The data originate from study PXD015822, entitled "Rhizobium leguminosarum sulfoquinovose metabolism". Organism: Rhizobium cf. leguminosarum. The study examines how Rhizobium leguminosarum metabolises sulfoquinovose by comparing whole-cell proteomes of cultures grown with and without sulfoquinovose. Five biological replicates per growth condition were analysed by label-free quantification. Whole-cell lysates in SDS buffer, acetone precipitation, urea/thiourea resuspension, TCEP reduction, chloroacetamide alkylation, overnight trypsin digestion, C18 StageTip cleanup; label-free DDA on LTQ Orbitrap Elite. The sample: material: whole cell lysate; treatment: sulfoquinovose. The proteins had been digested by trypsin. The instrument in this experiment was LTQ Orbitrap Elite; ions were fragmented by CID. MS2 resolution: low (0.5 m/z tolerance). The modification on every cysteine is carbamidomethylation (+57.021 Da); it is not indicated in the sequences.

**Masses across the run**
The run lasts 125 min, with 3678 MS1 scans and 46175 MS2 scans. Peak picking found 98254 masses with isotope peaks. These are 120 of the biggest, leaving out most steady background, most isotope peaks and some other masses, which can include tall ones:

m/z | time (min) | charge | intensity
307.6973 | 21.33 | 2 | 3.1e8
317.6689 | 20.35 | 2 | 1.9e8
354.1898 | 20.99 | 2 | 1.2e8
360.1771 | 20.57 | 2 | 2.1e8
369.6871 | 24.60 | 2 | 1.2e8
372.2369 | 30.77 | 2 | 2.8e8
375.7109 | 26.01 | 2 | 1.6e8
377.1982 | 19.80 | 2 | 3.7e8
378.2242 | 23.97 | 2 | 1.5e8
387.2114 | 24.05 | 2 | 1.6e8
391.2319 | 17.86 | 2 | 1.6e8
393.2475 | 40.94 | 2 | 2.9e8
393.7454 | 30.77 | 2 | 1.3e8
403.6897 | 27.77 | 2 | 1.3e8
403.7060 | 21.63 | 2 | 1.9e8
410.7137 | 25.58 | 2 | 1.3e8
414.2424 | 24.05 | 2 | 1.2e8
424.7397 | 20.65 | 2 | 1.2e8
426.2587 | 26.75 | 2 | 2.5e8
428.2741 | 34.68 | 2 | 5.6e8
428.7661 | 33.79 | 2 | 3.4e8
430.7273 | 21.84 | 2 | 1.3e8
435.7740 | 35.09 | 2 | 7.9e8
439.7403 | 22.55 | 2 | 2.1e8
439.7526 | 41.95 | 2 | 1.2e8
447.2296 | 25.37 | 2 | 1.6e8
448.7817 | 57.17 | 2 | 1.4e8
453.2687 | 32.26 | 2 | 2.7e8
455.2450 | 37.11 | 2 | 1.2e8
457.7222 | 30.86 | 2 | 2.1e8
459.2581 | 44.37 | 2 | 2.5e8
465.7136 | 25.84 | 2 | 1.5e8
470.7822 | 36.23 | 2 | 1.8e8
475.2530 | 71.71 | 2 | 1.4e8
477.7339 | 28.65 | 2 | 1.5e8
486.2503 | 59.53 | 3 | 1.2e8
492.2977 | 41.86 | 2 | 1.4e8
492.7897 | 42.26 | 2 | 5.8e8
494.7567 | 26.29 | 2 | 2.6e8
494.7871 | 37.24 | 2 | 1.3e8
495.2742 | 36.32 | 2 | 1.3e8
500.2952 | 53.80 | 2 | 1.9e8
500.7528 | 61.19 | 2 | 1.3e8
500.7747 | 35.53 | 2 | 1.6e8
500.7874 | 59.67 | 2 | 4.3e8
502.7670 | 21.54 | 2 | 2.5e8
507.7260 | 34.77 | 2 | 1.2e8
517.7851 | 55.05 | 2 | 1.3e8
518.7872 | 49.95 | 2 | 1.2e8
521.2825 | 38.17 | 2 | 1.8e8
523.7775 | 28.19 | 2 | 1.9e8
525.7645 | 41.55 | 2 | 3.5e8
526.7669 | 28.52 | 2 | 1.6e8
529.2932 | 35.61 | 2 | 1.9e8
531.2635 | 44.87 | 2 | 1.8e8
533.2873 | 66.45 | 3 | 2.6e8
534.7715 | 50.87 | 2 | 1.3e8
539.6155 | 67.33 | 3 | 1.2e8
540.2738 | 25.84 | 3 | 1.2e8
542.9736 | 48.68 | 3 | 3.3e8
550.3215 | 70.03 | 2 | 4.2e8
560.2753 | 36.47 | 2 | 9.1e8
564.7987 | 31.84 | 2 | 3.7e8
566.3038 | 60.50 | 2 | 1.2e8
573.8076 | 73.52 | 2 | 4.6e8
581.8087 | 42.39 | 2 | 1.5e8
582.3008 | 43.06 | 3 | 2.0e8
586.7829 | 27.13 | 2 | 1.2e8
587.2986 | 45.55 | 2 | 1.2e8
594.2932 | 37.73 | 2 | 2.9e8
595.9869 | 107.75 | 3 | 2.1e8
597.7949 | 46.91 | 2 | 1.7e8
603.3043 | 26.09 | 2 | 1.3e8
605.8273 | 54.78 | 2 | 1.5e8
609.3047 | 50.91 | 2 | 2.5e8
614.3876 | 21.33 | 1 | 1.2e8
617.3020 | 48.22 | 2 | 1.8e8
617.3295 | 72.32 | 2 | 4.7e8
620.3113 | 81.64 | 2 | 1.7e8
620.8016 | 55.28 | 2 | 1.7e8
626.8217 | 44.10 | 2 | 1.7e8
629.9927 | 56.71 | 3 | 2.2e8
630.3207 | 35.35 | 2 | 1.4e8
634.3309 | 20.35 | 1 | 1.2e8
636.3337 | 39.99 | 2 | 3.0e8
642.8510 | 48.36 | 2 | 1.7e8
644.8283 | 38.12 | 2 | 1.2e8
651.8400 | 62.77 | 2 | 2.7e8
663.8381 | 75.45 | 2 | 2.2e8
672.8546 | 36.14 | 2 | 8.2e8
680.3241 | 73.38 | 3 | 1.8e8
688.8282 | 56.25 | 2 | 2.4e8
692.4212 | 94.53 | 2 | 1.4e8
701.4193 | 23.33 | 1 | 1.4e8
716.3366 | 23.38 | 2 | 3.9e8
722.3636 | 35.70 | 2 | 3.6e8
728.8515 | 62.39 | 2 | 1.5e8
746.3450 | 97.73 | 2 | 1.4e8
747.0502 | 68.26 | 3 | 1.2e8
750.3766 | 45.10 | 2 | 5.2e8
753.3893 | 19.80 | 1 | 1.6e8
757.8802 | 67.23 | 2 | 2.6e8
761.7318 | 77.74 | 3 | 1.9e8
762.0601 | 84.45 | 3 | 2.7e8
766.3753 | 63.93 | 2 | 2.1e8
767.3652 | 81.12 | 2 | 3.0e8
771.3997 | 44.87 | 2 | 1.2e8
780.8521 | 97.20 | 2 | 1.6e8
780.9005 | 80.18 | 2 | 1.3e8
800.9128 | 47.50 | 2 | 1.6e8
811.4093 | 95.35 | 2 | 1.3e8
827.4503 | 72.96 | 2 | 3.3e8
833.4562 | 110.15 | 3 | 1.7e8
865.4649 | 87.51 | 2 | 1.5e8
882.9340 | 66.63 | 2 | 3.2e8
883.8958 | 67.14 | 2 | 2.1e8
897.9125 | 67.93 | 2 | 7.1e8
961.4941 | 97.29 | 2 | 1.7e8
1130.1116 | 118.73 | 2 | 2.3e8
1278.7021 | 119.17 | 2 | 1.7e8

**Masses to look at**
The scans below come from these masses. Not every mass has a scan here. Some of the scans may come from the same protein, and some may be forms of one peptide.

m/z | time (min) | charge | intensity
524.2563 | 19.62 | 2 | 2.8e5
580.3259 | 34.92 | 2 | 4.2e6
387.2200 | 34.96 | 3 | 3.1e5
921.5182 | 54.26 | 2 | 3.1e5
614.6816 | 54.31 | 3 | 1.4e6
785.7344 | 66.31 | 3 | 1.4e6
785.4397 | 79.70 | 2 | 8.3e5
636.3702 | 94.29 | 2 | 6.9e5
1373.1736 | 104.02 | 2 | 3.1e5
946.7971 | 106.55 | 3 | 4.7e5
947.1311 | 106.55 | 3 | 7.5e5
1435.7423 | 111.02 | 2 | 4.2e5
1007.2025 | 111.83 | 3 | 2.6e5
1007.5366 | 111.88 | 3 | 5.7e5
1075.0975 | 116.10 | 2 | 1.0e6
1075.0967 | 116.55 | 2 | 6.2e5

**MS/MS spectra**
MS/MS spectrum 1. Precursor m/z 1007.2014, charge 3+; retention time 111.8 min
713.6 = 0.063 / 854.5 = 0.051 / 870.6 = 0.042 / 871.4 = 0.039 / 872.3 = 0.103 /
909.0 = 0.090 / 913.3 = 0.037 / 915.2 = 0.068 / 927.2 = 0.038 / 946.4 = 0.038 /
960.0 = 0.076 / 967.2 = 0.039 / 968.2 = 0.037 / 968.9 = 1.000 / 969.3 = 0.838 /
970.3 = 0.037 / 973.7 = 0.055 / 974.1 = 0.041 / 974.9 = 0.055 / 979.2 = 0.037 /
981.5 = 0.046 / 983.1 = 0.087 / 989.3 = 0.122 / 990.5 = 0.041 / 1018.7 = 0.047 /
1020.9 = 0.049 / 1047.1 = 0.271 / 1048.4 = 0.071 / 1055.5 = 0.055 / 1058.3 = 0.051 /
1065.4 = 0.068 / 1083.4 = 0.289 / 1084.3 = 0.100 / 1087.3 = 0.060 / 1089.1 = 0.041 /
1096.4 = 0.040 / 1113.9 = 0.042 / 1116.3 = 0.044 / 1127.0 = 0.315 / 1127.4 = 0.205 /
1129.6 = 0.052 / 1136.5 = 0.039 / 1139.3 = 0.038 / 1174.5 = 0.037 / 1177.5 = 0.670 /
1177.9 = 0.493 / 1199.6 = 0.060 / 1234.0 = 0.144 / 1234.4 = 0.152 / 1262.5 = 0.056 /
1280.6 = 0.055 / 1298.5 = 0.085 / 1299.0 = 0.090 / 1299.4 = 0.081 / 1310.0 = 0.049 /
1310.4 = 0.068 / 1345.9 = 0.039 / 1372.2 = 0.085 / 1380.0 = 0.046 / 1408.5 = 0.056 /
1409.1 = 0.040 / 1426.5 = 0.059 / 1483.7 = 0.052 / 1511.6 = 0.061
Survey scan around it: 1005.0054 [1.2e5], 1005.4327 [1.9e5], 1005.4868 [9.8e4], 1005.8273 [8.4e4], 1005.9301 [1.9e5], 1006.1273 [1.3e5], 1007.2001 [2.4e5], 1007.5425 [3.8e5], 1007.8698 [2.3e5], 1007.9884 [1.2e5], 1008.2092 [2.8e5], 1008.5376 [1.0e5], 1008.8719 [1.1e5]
Explained peaks:
872.3	y8+
1129.6	y11+ +ASV
1483.7	y15+
968.9	y20++
1018.7	y21++ +V
1047.1	y22++ +G
1127.0	y23++ +C
1177.5	y24++ +T
1234.4	y25++ +I
1299.0	y26++ +E
1372.2	y27++ +F
1083.4	b9+
1084.3	b9+ isotope
Proposed sequence: YLFEITCGVPVASVGPSIASVYGAALHLK (99%)
From: SIS domain-containing protein (GR257_28515, A0A7K3VPC2, Rhizobium leguminosarum)

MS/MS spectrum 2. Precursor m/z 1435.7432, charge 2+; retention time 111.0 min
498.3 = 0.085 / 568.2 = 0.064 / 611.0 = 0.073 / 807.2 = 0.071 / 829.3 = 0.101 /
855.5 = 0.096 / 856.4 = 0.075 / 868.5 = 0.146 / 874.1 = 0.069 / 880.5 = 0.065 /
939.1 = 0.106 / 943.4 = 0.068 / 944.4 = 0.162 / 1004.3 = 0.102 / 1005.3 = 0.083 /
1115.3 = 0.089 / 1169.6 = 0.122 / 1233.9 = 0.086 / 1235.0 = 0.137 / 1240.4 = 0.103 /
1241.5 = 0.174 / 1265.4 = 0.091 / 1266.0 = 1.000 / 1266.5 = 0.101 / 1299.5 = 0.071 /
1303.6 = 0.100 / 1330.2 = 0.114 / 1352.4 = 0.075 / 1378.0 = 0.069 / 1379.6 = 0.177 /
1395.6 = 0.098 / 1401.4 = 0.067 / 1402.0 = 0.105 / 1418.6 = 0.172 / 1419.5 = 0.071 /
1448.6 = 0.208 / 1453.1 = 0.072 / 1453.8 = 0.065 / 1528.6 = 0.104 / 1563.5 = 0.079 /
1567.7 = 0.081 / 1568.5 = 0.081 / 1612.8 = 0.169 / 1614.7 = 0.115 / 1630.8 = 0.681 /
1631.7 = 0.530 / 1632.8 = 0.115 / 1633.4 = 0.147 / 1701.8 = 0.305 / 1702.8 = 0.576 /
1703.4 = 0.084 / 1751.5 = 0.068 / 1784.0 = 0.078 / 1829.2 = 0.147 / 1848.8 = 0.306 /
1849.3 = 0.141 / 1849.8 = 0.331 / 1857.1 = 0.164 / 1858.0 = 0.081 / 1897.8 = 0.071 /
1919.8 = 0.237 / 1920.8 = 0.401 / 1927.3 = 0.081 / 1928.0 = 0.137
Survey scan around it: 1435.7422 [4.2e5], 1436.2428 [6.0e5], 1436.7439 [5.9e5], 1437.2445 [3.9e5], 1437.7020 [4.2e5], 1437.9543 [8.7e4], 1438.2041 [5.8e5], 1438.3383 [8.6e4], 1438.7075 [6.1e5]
Explained peaks:
829.3	y7+
943.4	y8+ +N
1303.6	y12+
1418.6	y13+ +D
1630.8	y15+ +PD
1701.8	y16+ +A
1848.8	y17+ +F
1919.8	y18+ +A
1115.3	y21++ +PIV
1266.0	y24++ +PGF
1379.6	y26++ +VQ
1169.6	b11+
1567.7	b15+
1857.1	b18+ +AAF
1928.0	b19+ +A
1612.8	y15-H2O+
1419.5	y13+ isotope
1568.5	b15+ isotope
1631.7	y15+ isotope
1858.0	b18+ isotope
Proposed sequence: LVQPGFPIVAFAPDDAAFANNVQALER (90%)
From: SIS domain-containing protein (GR257_28515, A0A7K3VPC2, Rhizobium leguminosarum)

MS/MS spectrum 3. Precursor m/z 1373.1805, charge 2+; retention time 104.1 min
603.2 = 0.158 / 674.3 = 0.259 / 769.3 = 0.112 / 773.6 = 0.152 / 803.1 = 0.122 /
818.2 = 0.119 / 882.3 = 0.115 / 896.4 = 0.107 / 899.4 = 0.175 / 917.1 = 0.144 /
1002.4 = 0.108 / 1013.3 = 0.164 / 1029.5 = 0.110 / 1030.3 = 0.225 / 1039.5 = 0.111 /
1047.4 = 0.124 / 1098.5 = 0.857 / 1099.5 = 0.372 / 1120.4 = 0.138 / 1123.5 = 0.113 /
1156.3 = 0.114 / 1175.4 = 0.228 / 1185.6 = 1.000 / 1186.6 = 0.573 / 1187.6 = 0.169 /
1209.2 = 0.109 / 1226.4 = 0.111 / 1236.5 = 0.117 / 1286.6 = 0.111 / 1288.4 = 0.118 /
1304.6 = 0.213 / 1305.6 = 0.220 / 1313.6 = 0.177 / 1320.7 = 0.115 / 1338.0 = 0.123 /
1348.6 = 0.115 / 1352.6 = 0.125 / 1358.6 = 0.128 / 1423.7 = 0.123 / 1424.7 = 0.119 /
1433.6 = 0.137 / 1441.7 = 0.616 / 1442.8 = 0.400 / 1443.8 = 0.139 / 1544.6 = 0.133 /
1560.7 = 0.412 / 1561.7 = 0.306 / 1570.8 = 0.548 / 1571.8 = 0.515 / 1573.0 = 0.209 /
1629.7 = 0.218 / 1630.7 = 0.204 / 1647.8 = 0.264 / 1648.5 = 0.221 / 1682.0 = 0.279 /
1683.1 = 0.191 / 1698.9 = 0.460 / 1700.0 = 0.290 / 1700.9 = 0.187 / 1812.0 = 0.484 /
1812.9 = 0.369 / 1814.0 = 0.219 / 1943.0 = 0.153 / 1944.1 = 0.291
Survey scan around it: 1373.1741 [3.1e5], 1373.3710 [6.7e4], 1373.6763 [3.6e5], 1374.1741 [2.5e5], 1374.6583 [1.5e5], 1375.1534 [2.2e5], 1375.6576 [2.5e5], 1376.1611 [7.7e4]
Explained peaks:
674.3	y6+
773.6	y7+ +V
1098.5	y10+ +PEV
1185.6	y11+ +S
1313.6	y12+ +Q
1441.7	y14+ +AG
1570.8	y15+ +E
1698.9	y16+ +Q
1812.0	y17+ +L
1943.0	y18+ +M
603.2	b5+
803.1	b7+ +SL
1047.4	b9+ +ML
1175.4	b10+ +Q
1304.6	b11+ +E
1560.7	b14+ +AGQ
1647.8	b15+ +S
1423.7	y14-H2O+
917.1	b8-NH3+
1029.5	b9-H2O+
1030.3	b9-NH3+
1286.6	b11-H2O+
1358.6	b12-NH3+
1629.7	b15-H2O+
1099.5	y10+ isotope
1186.6	y11+ isotope
1424.7	y14-H2O+ isotope
1442.8	y14+ isotope
1561.7	b14+ isotope
1571.8	y15+ isotope
1630.7	b15-H2O+ isotope
1700.0	y16+ isotope
1812.9	y17+ isotope
Proposed sequence: MNDNQSLMLQEAGQSPEVVATLLEK (90%)
From: SIS domain-containing protein (GR257_28515, A0A7K3VPC2, Rhizobium leguminosarum)

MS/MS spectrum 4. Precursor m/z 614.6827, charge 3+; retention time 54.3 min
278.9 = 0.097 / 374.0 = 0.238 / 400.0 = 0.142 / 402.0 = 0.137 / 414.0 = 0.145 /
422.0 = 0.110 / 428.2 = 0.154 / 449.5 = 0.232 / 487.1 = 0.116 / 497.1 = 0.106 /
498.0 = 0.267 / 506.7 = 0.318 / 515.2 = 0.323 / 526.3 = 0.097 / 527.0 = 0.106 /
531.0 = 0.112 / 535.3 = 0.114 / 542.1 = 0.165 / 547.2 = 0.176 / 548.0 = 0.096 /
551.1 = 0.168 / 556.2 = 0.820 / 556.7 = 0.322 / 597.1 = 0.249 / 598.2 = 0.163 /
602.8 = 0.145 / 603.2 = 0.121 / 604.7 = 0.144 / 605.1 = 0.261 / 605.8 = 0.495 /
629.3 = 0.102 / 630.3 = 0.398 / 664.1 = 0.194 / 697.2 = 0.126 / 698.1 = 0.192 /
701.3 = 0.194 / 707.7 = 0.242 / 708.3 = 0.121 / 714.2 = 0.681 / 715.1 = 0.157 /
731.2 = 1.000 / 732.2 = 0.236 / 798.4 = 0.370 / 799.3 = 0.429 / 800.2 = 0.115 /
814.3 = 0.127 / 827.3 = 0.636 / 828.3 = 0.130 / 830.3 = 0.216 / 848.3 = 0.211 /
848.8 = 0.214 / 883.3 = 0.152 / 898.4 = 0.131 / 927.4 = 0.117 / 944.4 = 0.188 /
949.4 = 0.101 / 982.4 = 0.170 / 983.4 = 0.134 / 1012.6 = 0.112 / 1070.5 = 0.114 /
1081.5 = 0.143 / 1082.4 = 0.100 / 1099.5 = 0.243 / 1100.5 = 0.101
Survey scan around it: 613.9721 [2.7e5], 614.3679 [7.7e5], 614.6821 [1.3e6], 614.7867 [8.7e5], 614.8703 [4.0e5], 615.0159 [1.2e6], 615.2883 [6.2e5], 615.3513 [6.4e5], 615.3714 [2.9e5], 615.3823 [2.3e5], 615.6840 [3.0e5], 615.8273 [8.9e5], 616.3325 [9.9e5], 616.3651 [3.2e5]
Explained peaks:
428.2	y4+
515.2	y5+ +S
630.3	y6+ +D
731.2	y7+ +T
830.3	y8+ +V
944.4	y9+ +N
714.2	y14++
799.3	b9+
400.0	b9++
898.4	b10+ +V
506.7	b11++ +N
556.2	b12++ +V
707.7	b15++ +TDS
927.4	y9-NH3+
664.1	b14++ or y13++
848.3	b18++ or y18-H2O++
732.2	y7+ isotope
Proposed sequence: KGGATTIAVVNVTDSPLAK (99%)
From: SIS domain-containing protein (GR257_28515, A0A7K3VPC2, Rhizobium leguminosarum)

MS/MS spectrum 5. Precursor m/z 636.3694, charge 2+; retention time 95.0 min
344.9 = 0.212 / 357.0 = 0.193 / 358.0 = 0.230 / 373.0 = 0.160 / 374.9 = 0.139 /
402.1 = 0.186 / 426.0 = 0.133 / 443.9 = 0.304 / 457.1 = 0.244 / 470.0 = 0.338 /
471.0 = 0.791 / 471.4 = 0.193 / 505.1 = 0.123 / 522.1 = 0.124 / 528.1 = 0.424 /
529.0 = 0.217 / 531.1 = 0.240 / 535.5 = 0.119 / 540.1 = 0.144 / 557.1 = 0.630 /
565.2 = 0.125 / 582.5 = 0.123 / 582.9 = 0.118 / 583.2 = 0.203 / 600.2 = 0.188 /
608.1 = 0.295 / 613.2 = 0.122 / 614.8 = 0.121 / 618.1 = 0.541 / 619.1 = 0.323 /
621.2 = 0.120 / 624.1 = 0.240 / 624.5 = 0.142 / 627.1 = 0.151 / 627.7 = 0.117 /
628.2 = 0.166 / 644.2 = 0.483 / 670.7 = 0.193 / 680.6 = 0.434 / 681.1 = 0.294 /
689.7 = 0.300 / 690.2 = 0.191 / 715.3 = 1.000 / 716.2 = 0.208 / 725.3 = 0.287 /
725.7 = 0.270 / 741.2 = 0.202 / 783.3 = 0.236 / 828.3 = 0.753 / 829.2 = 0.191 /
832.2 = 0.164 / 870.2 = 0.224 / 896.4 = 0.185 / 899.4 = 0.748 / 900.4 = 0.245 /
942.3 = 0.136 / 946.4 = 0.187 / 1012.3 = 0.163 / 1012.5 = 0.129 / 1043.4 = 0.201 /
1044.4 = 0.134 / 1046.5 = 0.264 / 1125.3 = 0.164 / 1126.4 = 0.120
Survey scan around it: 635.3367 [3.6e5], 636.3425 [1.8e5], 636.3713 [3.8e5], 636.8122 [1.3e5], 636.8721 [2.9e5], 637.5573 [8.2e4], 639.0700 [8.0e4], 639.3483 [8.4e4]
Explained peaks:
402.1	y4+
531.1	y5+ +E
644.2	y6+ +L
715.3	y7+ +A
828.3	y8+ +I
899.4	y9+ +A
1046.5	y10+ +F
373.0	b4+
443.9	b5+ +A
557.1	b6+ +I
628.2	b7+ +A
741.2	b8+ +L
870.2	b9+ +E
1012.3	b11+ +AA
426.0	b5-H2O+
344.9	a4+
716.2	y7+ isotope
829.2	y8+ isotope
900.4	y9+ isotope
Proposed sequence: GPAFAIALEAALK (99%)
From: SIS domain-containing protein (GR257_28515, A0A7K3VPC2, Rhizobium leguminosarum)

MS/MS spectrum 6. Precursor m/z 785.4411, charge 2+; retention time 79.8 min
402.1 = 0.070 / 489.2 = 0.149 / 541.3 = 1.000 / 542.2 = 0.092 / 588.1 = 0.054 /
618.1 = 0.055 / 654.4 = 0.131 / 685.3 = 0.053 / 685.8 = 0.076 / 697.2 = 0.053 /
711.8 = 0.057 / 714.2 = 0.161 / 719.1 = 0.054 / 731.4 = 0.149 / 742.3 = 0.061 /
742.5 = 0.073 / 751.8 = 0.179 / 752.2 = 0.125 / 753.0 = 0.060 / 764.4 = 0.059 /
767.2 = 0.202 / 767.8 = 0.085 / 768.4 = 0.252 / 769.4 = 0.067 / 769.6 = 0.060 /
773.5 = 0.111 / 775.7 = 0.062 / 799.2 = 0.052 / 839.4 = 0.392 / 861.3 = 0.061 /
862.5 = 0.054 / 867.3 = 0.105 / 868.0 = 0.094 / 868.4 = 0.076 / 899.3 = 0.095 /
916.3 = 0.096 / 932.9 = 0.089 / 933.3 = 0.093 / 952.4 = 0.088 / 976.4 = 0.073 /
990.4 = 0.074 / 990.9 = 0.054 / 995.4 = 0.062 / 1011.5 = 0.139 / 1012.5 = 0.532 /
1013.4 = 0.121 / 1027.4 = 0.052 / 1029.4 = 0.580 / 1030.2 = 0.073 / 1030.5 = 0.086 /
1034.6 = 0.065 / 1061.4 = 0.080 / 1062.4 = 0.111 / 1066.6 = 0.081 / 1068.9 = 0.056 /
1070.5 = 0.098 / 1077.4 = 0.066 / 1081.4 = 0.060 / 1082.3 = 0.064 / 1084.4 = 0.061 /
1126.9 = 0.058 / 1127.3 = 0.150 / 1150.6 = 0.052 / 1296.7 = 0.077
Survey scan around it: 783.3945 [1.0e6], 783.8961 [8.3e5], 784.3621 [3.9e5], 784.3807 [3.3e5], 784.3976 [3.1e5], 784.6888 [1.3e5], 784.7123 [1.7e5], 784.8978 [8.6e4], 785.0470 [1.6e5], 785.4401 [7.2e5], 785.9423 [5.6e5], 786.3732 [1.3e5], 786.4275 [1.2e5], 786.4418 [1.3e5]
Explained peaks:
541.3	y5+
654.4	y6+ +I
768.4	y7+ +N
839.4	y8+ +A
952.4	y9+ +I
1066.6	y10+ +N
618.1	b5+
731.4	b6+ +I
916.3	b8+ +AN
1029.4	b9+ +I
1296.7	b12+ +PGI
714.2	b6-NH3+
899.3	b8-NH3+
1011.5	b9-H2O+
1012.5	b9-NH3+
542.2	y5+ isotope
769.4	y7+ isotope
1013.4	b9-NH3+ isotope
Proposed sequence: FINENIANIPGIVR (99%)
From: Lrp/AsnC ligand binding domain-containing protein (HLI17_05875, A0A7Y2W447, Rhizobium laguerreae)

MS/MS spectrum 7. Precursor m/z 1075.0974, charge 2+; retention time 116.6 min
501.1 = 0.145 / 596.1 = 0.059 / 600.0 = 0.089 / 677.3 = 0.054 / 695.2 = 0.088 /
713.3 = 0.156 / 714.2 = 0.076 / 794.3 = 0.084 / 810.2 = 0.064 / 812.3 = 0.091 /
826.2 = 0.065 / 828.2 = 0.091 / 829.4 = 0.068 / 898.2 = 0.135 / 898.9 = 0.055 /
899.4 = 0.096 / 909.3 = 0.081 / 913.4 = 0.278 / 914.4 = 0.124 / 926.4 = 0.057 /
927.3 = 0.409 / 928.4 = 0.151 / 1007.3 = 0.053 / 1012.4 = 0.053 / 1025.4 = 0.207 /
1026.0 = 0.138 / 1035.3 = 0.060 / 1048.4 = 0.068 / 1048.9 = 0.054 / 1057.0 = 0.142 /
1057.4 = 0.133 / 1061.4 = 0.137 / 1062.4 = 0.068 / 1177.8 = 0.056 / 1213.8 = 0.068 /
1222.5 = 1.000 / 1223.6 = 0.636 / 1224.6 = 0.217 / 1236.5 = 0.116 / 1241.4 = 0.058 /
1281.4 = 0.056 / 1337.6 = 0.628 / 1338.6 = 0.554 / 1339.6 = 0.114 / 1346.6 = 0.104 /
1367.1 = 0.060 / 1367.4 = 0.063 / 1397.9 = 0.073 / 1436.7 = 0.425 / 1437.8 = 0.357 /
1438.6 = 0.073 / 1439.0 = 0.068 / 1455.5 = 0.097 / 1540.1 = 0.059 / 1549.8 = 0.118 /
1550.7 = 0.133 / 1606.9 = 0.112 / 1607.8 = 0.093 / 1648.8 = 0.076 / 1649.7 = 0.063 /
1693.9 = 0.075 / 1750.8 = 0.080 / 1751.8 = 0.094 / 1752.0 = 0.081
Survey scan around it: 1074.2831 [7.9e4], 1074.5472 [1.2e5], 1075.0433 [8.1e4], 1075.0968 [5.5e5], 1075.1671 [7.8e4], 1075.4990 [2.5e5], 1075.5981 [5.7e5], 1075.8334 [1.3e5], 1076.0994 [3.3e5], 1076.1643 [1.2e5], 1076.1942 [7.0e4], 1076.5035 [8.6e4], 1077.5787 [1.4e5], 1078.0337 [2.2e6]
Explained peaks:
501.1	y3+ +YYR
913.4	y7+
1012.4	y8+ +V
1222.5	y10+ +PL
1337.6	y11+ +D
1436.7	y12+ +V
1549.8	y13+ +L
1606.9	y14+ +G
1693.9	y15+ +S
1750.8	y16+ +G
926.4	y17++ +T
1025.4	y19++ +PT
812.3	b9+
927.3	b10+ +D
1236.5	b13+ +PLV
1648.8	b17+
695.2	b8-H2O+
794.3	b9-H2O+
909.3	b10-H2O+
600.0	y4+ or b7+
713.3	b8+ or y5+
914.4	y7+ isotope
928.4	b10+ isotope
1223.6	y10+ isotope
1338.6	y11+ isotope
1437.8	y12+ isotope
1550.7	y13+ isotope
1607.8	y14+ isotope
1649.7	b17+ isotope
1751.8	y16+ isotope
Proposed sequence: VPTTGSGLVDPLVSLLVYYR (99%)
From: a variant or close relative of SIS domain-containing protein (GR257_28515, A0A7K3VPC2, Rhizobium leguminosarum)

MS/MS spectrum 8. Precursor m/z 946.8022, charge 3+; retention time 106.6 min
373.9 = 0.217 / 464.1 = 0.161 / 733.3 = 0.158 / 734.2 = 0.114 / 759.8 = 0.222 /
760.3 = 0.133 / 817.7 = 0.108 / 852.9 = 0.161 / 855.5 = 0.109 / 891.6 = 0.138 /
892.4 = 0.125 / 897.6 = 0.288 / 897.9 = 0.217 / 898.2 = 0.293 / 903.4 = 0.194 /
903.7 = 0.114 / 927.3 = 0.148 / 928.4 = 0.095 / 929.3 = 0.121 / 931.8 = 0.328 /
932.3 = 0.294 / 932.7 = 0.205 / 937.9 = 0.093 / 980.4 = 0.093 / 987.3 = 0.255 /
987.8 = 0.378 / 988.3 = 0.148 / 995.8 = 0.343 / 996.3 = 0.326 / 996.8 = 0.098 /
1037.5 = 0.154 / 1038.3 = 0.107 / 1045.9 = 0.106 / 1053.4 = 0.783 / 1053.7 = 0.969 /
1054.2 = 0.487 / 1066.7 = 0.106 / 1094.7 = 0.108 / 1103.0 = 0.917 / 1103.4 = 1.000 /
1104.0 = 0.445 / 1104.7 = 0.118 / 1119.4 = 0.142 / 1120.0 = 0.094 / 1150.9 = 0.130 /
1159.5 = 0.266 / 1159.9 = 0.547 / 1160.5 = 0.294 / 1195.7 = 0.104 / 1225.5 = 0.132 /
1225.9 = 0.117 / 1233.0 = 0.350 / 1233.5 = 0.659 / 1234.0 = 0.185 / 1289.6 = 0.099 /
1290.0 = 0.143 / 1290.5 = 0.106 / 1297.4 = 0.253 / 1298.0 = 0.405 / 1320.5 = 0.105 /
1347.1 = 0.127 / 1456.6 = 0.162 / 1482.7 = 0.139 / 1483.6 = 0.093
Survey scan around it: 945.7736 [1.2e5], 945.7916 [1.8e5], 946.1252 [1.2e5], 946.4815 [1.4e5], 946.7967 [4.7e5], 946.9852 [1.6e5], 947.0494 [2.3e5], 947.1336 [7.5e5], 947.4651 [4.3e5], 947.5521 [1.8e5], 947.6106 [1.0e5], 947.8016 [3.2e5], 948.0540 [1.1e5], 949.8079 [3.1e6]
Explained peaks:
759.8	y13++
817.7	y14++ +D
852.9	y15++ +A
903.4	y16++ +T
931.8	y17++ +G
995.8	y18++ +Q
1053.7	y19++ +D
1103.4	y20++ +V
1159.9	y21++ +L
1233.5	y22++ +F
1298.0	y23++ +E
733.3	b6+
1320.5	b12+
Proposed sequence: FPEFLVDQGTADSFLSDGLRPEELR (90%)
From: S-formylglutathione hydrolase (fghA, A0A6N9Z8J7, Rhizobium laguerreae)

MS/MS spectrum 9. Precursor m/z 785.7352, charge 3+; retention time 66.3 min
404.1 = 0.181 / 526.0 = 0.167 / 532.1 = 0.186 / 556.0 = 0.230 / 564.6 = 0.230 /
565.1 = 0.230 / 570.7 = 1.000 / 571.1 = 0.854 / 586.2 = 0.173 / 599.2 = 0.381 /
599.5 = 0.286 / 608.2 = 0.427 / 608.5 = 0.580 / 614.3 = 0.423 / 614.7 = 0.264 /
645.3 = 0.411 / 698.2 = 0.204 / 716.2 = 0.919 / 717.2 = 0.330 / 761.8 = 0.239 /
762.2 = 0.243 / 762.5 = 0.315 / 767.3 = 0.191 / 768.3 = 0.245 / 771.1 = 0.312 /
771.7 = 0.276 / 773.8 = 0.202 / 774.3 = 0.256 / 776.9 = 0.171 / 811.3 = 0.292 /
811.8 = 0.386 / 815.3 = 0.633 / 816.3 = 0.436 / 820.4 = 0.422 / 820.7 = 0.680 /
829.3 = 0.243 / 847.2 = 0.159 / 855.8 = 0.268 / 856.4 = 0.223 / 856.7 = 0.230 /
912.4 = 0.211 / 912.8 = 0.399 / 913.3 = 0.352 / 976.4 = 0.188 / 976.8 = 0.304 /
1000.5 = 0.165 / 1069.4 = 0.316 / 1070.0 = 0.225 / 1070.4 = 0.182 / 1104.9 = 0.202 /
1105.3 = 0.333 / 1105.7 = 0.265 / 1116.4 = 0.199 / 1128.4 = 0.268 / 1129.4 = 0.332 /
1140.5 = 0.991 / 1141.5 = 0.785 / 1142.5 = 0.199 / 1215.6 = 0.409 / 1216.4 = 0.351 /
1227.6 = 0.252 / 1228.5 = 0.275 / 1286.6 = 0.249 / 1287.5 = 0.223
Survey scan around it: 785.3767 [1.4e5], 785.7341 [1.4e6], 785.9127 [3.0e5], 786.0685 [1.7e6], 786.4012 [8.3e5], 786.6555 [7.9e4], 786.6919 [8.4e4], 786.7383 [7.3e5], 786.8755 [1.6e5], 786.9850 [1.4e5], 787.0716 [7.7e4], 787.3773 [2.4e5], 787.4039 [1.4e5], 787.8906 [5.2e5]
Explained peaks:
404.1	y4+
532.1	y5+ +Q
645.3	y6+ +L
716.2	y7+ +A
815.3	y8+ +V
1140.5	y11+ +PDI
570.7	y11++
1227.6	y12+ +S
614.3	y12++
829.3	y17++
599.2	b6+
698.2	b7+ +V
913.3	b9+ +SQ
1000.5	b10+ +S
1128.4	b12+ +GA
564.6	b12++
1215.6	b13+ +S
608.5	b13++
771.1	b16++ +PDI
820.4	b17++ +V
855.8	b18++ +A
912.8	b19++ +L
976.8	b20++ +Q
1069.4	b22++ +DA
1105.3	b23++ +A
776.9	y16-H2O++
767.3	b8-H2O+
761.8	b16-H2O++
811.3	b17-H2O++
717.2	y7+ isotope
1141.5	y11+ isotope
1216.4	b13+ isotope
Proposed sequence: GGVHFTVSQSGASPDIVALQDAAK (99%)
From: SIS domain-containing protein (GR257_28515, A0A7K3VPC2, Rhizobium leguminosarum)

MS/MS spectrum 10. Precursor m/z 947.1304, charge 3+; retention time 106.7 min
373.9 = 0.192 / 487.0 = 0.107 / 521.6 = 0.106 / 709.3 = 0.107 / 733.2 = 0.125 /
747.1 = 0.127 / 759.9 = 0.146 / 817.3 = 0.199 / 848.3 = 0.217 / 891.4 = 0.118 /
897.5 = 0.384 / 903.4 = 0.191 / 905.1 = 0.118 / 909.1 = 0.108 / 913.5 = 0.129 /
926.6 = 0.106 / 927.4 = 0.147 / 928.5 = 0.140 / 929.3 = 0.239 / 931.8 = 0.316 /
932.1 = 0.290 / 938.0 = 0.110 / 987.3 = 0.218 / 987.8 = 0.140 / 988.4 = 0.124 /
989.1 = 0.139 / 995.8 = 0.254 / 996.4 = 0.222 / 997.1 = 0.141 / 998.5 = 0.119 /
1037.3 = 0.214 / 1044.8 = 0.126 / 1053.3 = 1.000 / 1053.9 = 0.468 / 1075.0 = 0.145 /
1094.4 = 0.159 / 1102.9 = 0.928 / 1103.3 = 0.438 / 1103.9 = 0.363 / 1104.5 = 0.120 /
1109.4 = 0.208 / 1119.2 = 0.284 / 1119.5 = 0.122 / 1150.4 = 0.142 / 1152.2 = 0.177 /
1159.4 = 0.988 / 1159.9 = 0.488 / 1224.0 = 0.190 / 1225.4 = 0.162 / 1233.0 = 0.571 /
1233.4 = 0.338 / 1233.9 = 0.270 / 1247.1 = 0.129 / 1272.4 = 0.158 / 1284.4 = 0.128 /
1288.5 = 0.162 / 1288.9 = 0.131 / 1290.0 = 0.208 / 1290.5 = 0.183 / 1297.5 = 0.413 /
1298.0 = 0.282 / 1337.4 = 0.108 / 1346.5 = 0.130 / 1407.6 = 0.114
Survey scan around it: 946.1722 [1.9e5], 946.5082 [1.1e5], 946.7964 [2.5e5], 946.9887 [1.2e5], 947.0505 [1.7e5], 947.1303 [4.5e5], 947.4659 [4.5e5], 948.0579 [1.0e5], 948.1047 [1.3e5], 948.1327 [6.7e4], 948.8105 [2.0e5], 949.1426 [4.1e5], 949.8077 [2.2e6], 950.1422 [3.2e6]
Explained peaks:
759.9	y13++
903.4	y16++ +TAD
931.8	y17++ +G
996.4	y18++ +Q
1053.3	y19++ +D
1102.9	y20++ +V
1159.4	y21++ +L
1233.0	y22++ +F
1297.5	y23++ +E
1346.5	y24++ +P
733.2	b6+
848.3	b7+ +D
1407.6	b13+
926.6	b17-H2O++
Proposed sequence: FPEFLVDQGTADSFLSDGLRPEELR with an M+1 precursor (50%) or FPEFLVDQ(+0.98)GTADSFLSDGLRPEELR (40%)
From: S-formylglutathione hydrolase (fghA, A0A6N9Z8J7, Rhizobium laguerreae)

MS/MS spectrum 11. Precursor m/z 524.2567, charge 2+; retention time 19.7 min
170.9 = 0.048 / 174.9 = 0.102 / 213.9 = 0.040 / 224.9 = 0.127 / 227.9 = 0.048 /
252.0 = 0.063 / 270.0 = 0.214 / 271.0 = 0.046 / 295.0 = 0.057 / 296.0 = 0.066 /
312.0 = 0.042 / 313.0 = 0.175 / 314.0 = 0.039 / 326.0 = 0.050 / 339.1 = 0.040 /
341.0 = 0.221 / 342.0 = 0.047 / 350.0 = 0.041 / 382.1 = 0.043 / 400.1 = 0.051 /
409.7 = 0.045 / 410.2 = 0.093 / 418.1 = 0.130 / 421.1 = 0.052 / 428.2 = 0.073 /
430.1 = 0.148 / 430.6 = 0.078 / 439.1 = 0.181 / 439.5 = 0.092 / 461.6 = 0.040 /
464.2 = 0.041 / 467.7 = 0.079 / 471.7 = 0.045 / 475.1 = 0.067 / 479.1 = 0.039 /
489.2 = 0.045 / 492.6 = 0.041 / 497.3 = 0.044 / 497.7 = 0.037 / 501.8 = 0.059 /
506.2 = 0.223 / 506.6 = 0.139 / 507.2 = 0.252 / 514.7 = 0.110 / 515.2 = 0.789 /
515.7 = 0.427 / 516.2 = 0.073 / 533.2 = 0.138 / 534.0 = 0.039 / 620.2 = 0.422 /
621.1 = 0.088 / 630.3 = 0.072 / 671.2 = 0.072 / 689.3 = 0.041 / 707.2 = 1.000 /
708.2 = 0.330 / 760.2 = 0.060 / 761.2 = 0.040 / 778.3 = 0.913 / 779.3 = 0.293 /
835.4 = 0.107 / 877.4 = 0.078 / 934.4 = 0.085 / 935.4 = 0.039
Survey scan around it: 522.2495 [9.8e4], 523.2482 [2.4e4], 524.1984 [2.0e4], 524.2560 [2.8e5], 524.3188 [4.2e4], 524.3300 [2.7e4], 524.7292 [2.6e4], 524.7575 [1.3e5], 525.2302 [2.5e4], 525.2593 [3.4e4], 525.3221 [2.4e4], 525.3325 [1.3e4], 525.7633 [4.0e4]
Explained peaks:
174.9	y1+ +R
418.1	y3+ +NE
533.2	y4+ +D
620.2	y5+ +S
707.2	y6+ +S
778.3	y7+ +A
877.4	y8+ +V
439.1	y8++
934.4	y9+ +G
270.0	b3+ +LGV
341.0	b4+ +A
428.2	b5+ +S
630.3	b7+ +SD
689.3	y6-H2O+
760.2	y7-H2O+
430.1	y8-H2O++
252.0	b3-H2O+
410.2	b5-H2O+
497.3	b6-H2O+
313.0	a4+
515.7	precursor-H2O++
534.0	y4+ isotope
621.1	y5+ isotope
708.2	y6+ isotope
779.3	y7+ isotope
935.4	y9+ isotope
Proposed sequence: LGVASSDNER (99%)
From: phosphoglycolate phosphatase (A4A59_25250, A0A154IEJ5, Rhizobium leguminosarum)

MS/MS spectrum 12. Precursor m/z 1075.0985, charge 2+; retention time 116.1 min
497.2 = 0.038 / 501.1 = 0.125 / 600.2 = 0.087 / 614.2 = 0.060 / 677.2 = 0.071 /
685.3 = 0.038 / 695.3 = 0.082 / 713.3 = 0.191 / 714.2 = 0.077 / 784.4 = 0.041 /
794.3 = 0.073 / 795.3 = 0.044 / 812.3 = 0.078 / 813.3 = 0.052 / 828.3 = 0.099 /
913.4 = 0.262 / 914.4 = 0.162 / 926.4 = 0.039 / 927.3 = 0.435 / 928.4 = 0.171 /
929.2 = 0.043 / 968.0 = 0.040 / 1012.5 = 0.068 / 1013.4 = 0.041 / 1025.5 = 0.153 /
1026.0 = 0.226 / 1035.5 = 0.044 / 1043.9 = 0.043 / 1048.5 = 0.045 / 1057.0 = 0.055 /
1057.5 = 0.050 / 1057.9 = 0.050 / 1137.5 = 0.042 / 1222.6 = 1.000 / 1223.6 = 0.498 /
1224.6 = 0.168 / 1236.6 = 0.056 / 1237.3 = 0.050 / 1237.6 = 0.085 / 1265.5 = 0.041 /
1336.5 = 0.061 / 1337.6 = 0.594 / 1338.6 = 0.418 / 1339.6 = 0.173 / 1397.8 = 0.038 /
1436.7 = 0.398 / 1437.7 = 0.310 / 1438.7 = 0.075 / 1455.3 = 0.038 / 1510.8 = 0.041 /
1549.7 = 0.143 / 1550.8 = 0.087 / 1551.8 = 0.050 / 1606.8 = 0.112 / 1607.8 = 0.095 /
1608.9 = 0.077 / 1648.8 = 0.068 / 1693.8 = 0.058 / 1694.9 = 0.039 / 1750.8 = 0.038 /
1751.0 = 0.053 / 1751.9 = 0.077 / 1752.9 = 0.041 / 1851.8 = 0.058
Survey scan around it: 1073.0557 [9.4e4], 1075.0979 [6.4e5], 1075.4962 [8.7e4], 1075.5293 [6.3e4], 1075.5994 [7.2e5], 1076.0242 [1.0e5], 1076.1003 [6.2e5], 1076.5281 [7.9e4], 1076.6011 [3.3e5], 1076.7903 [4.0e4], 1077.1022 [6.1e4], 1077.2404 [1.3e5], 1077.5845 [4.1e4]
The same precursor as scan 7. The peaks in common include scan 7's y8+, y10+, y11+, y12+, y14+, y15+, y16+ and y17++.
Explained peaks:
501.1	y3+ +YYR
913.4	y7+
1012.5	y8+ +V
1222.6	y10+ +PL
1337.6	y11+ +D
1436.7	y12+ +V
1606.8	y14+ +GL
1693.8	y15+ +S
1751.0	y16+ +G
1851.8	y17+ +T
926.4	y17++
1026.0	y19++ +PT
812.3	b9+
927.3	b10+ +D
1137.5	b12+ +PL
1236.6	b13+ +V
1648.8	b17+
794.3	b9-H2O+
685.3	a8+
784.4	a9+
600.2	b7+ or y4+
695.3	b8-H2O+ or y5-H2O+
713.3	b8+ or y5+
1549.7	b16+ or y13+
795.3	b9-H2O+ isotope
813.3	b9+ isotope
914.4	y7+ isotope
928.4	b10+ isotope
1013.4	y8+ isotope
1223.6	y10+ isotope
1338.6	y11+ isotope
1437.7	y12+ isotope
1607.8	y14+ isotope
1694.9	y15+ isotope
Proposed sequence: VPTTGSGLVDPLVSLLVYYR (99%)
From: a variant or close relative of SIS domain-containing protein (GR257_28515, A0A7K3VPC2, Rhizobium leguminosarum)

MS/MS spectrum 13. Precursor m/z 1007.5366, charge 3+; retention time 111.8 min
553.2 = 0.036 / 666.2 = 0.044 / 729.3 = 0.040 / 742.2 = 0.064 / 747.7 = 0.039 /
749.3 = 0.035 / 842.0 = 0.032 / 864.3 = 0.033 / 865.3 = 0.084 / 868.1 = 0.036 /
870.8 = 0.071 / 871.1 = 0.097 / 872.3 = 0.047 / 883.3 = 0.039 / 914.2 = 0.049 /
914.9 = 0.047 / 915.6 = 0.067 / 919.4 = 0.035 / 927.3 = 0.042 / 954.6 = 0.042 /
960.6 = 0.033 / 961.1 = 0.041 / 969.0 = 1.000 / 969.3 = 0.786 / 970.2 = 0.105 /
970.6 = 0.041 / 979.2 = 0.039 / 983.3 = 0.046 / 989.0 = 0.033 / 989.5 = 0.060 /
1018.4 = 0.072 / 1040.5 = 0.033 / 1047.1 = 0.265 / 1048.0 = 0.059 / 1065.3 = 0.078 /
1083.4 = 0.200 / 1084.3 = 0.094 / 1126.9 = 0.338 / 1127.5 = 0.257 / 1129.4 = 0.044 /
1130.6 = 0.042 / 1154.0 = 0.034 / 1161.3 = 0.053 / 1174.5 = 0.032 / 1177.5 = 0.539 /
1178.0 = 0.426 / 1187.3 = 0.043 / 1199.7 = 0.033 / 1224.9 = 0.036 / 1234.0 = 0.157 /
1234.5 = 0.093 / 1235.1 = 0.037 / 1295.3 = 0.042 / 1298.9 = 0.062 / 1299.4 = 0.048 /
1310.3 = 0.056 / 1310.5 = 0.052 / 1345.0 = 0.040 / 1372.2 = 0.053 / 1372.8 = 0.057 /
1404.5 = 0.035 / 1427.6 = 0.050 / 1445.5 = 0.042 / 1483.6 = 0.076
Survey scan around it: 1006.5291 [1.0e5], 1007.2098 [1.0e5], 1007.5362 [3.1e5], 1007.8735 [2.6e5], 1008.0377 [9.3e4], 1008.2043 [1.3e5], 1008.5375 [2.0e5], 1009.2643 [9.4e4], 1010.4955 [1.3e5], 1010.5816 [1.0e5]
Explained peaks:
871.1	y18++
969.0	y20++ +PV
1047.1	y22++ +GV
1126.9	y23++ +C
1177.5	y24++ +T
1234.0	y25++ +I
1298.9	y26++ +E
553.2	b4+
927.3	b7+ +ITC
1083.4	b9+ +GV
1084.3	b9+ isotope
Proposed sequence: YLFEITCGVPVASVGPSIASVYGAALHLK with an M+1 precursor (90%)
From: SIS domain-containing protein (GR257_28515, A0A7K3VPC2, Rhizobium leguminosarum)

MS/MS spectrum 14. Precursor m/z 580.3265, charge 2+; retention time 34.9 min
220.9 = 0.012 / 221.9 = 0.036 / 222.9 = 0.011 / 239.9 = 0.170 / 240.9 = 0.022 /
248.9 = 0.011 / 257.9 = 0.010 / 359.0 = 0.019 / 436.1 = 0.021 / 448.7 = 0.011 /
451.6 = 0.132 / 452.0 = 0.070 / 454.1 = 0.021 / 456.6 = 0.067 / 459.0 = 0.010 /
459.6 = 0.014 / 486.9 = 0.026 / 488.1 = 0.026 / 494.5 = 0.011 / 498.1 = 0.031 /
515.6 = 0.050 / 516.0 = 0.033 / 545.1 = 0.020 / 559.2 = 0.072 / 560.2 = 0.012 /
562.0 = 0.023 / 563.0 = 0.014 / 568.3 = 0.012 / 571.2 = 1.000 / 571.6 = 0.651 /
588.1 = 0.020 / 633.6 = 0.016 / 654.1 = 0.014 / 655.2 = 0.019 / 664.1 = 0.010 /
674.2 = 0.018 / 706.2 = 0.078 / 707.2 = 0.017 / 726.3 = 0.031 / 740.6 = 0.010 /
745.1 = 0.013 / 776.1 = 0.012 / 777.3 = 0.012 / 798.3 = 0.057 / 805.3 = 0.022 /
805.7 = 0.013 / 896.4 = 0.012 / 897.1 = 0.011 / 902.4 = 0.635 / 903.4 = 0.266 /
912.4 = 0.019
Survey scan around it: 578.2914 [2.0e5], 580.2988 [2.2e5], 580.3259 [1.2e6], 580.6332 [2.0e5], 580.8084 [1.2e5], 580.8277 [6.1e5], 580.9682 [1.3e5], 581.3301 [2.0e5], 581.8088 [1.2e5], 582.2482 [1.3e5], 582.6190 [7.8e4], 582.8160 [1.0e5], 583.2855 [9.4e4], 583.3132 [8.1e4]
Explained peaks:
488.1	y4+
559.2	y5+ +A
706.2	y6+ +F
805.3	y7+ +V
902.4	y8+ +P
451.6	y8++
515.6	y9++ +K
454.1	b4+
239.9	b2-H2O+
436.1	b4-H2O+
571.2	precursor-H2O++
560.2	y5+ isotope
707.2	y6+ isotope
903.4	y8+ isotope
Proposed sequence: EKPVFAEIAR (99%)
From: SIS domain-containing protein (GR257_28515, A0A7K3VPC2, Rhizobium leguminosarum)

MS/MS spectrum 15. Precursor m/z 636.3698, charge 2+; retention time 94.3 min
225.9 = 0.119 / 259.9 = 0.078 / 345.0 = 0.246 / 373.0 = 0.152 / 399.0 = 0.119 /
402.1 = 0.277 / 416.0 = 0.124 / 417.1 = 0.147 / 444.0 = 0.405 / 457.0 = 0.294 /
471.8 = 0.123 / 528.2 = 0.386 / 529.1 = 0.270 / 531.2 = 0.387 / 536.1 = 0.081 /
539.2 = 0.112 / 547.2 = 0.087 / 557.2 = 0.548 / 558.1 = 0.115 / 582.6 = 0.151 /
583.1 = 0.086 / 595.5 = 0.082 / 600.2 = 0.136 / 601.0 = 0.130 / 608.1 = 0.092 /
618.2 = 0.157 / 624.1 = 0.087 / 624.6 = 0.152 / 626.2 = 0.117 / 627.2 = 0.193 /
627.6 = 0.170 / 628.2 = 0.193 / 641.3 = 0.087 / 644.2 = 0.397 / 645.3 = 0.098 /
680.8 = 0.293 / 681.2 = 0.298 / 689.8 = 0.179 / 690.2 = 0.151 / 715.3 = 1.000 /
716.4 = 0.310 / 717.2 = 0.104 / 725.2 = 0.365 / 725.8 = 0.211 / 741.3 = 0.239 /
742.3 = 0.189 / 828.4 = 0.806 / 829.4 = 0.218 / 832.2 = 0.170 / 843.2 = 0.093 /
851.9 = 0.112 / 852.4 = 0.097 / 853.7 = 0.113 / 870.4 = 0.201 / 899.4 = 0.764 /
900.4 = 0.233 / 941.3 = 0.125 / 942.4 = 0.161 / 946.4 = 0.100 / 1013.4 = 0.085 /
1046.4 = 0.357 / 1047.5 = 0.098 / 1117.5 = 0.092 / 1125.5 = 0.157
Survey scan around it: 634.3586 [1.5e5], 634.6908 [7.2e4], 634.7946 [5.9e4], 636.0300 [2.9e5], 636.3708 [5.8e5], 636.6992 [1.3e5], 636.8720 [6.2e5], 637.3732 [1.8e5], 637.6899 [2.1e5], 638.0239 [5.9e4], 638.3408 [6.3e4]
The same precursor as scan 5. The peaks in common include scan 5's b9+, y4+, y5+, y6+, y7+, y8+, y9+ and y10+.
Explained peaks:
259.9	y2+ +LK
402.1	y4+ +AA
531.2	y5+ +E
644.2	y6+ +L
715.3	y7+ +A
828.4	y8+ +I
899.4	y9+ +A
1046.4	y10+ +F
1117.5	y11+ +A
225.9	b3+ +GPA
373.0	b4+ +F
444.0	b5+ +A
557.2	b6+ +I
628.2	b7+ +A
741.3	b8+ +L
870.4	b9+ +E
941.3	b10+ +A
1125.5	b12+ +AL
626.2	y6-H2O+
539.2	b6-H2O+
852.4	b9-H2O+
345.0	a4+
416.0	a5+
600.2	a7+
558.1	b6+ isotope
645.3	y6+ isotope
716.4	y7+ isotope
829.4	y8+ isotope
900.4	y9+ isotope
1047.5	y10+ isotope
Proposed sequence: GPAFAIALEAALK (99%)
From: SIS domain-containing protein (GR257_28515, A0A7K3VPC2, Rhizobium leguminosarum)

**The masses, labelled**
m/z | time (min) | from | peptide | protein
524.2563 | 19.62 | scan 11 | LGVASSDNER | phosphoglycolate phosphatase (A0A154IEJ5)
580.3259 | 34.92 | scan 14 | EKPVFAEIAR | SIS domain-containing protein (A0A7K3VPC2)
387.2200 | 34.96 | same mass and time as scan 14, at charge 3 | EKPVFAEIAR | SIS domain-containing protein (A0A7K3VPC2)
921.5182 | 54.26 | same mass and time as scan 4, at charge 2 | KGGATTIAVVNVTDSPLAK | SIS domain-containing protein (A0A7K3VPC2)
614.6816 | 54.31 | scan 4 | KGGATTIAVVNVTDSPLAK | SIS domain-containing protein (A0A7K3VPC2)
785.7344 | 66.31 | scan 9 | GGVHFTVSQSGASPDIVALQDAAK | SIS domain-containing protein (A0A7K3VPC2)
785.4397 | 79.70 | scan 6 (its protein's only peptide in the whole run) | FINENIANIPGIVR | Lrp/AsnC ligand binding domain-containing protein (A0A7Y2W447) (rests on one peptide)
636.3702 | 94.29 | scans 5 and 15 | GPAFAIALEAALK | SIS domain-containing protein (A0A7K3VPC2)
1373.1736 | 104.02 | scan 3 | MNDNQSLMLQEAGQSPEVVATLLEK | SIS domain-containing protein (A0A7K3VPC2)
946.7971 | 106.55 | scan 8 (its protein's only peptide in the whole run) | FPEFLVDQGTADSFLSDGLRPEELR | fghA (rests on one peptide)
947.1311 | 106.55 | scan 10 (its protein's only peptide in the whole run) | FPEFLVDQGTADSFLSDGLRPEELR with an M+1 precursor (uncertain) | fghA (rests on one peptide)
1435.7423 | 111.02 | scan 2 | LVQPGFPIVAFAPDDAAFANNVQALER | SIS domain-containing protein (A0A7K3VPC2)
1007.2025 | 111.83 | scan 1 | YLFEITCGVPVASVGPSIASVYGAALHLK | SIS domain-containing protein (A0A7K3VPC2)
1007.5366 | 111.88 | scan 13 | YLFEITCGVPVASVGPSIASVYGAALHLK with an M+1 precursor | SIS domain-containing protein (A0A7K3VPC2)
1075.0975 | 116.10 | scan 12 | VPTTGSGLVDPLVSLLVYYR | a variant or close relative of SIS domain-containing protein (A0A7K3VPC2)
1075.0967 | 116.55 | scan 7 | VPTTGSGLVDPLVSLLVYYR | a variant or close relative of SIS domain-containing protein (A0A7K3VPC2)

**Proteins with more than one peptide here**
- Scans 1, 2, 3, 4, 5, 7, 9, 12, 13, 14 and 15: 8 peptides of SIS domain-containing protein (GR257_28515, A0A7K3VPC2, Rhizobium leguminosarum) or of its close relatives.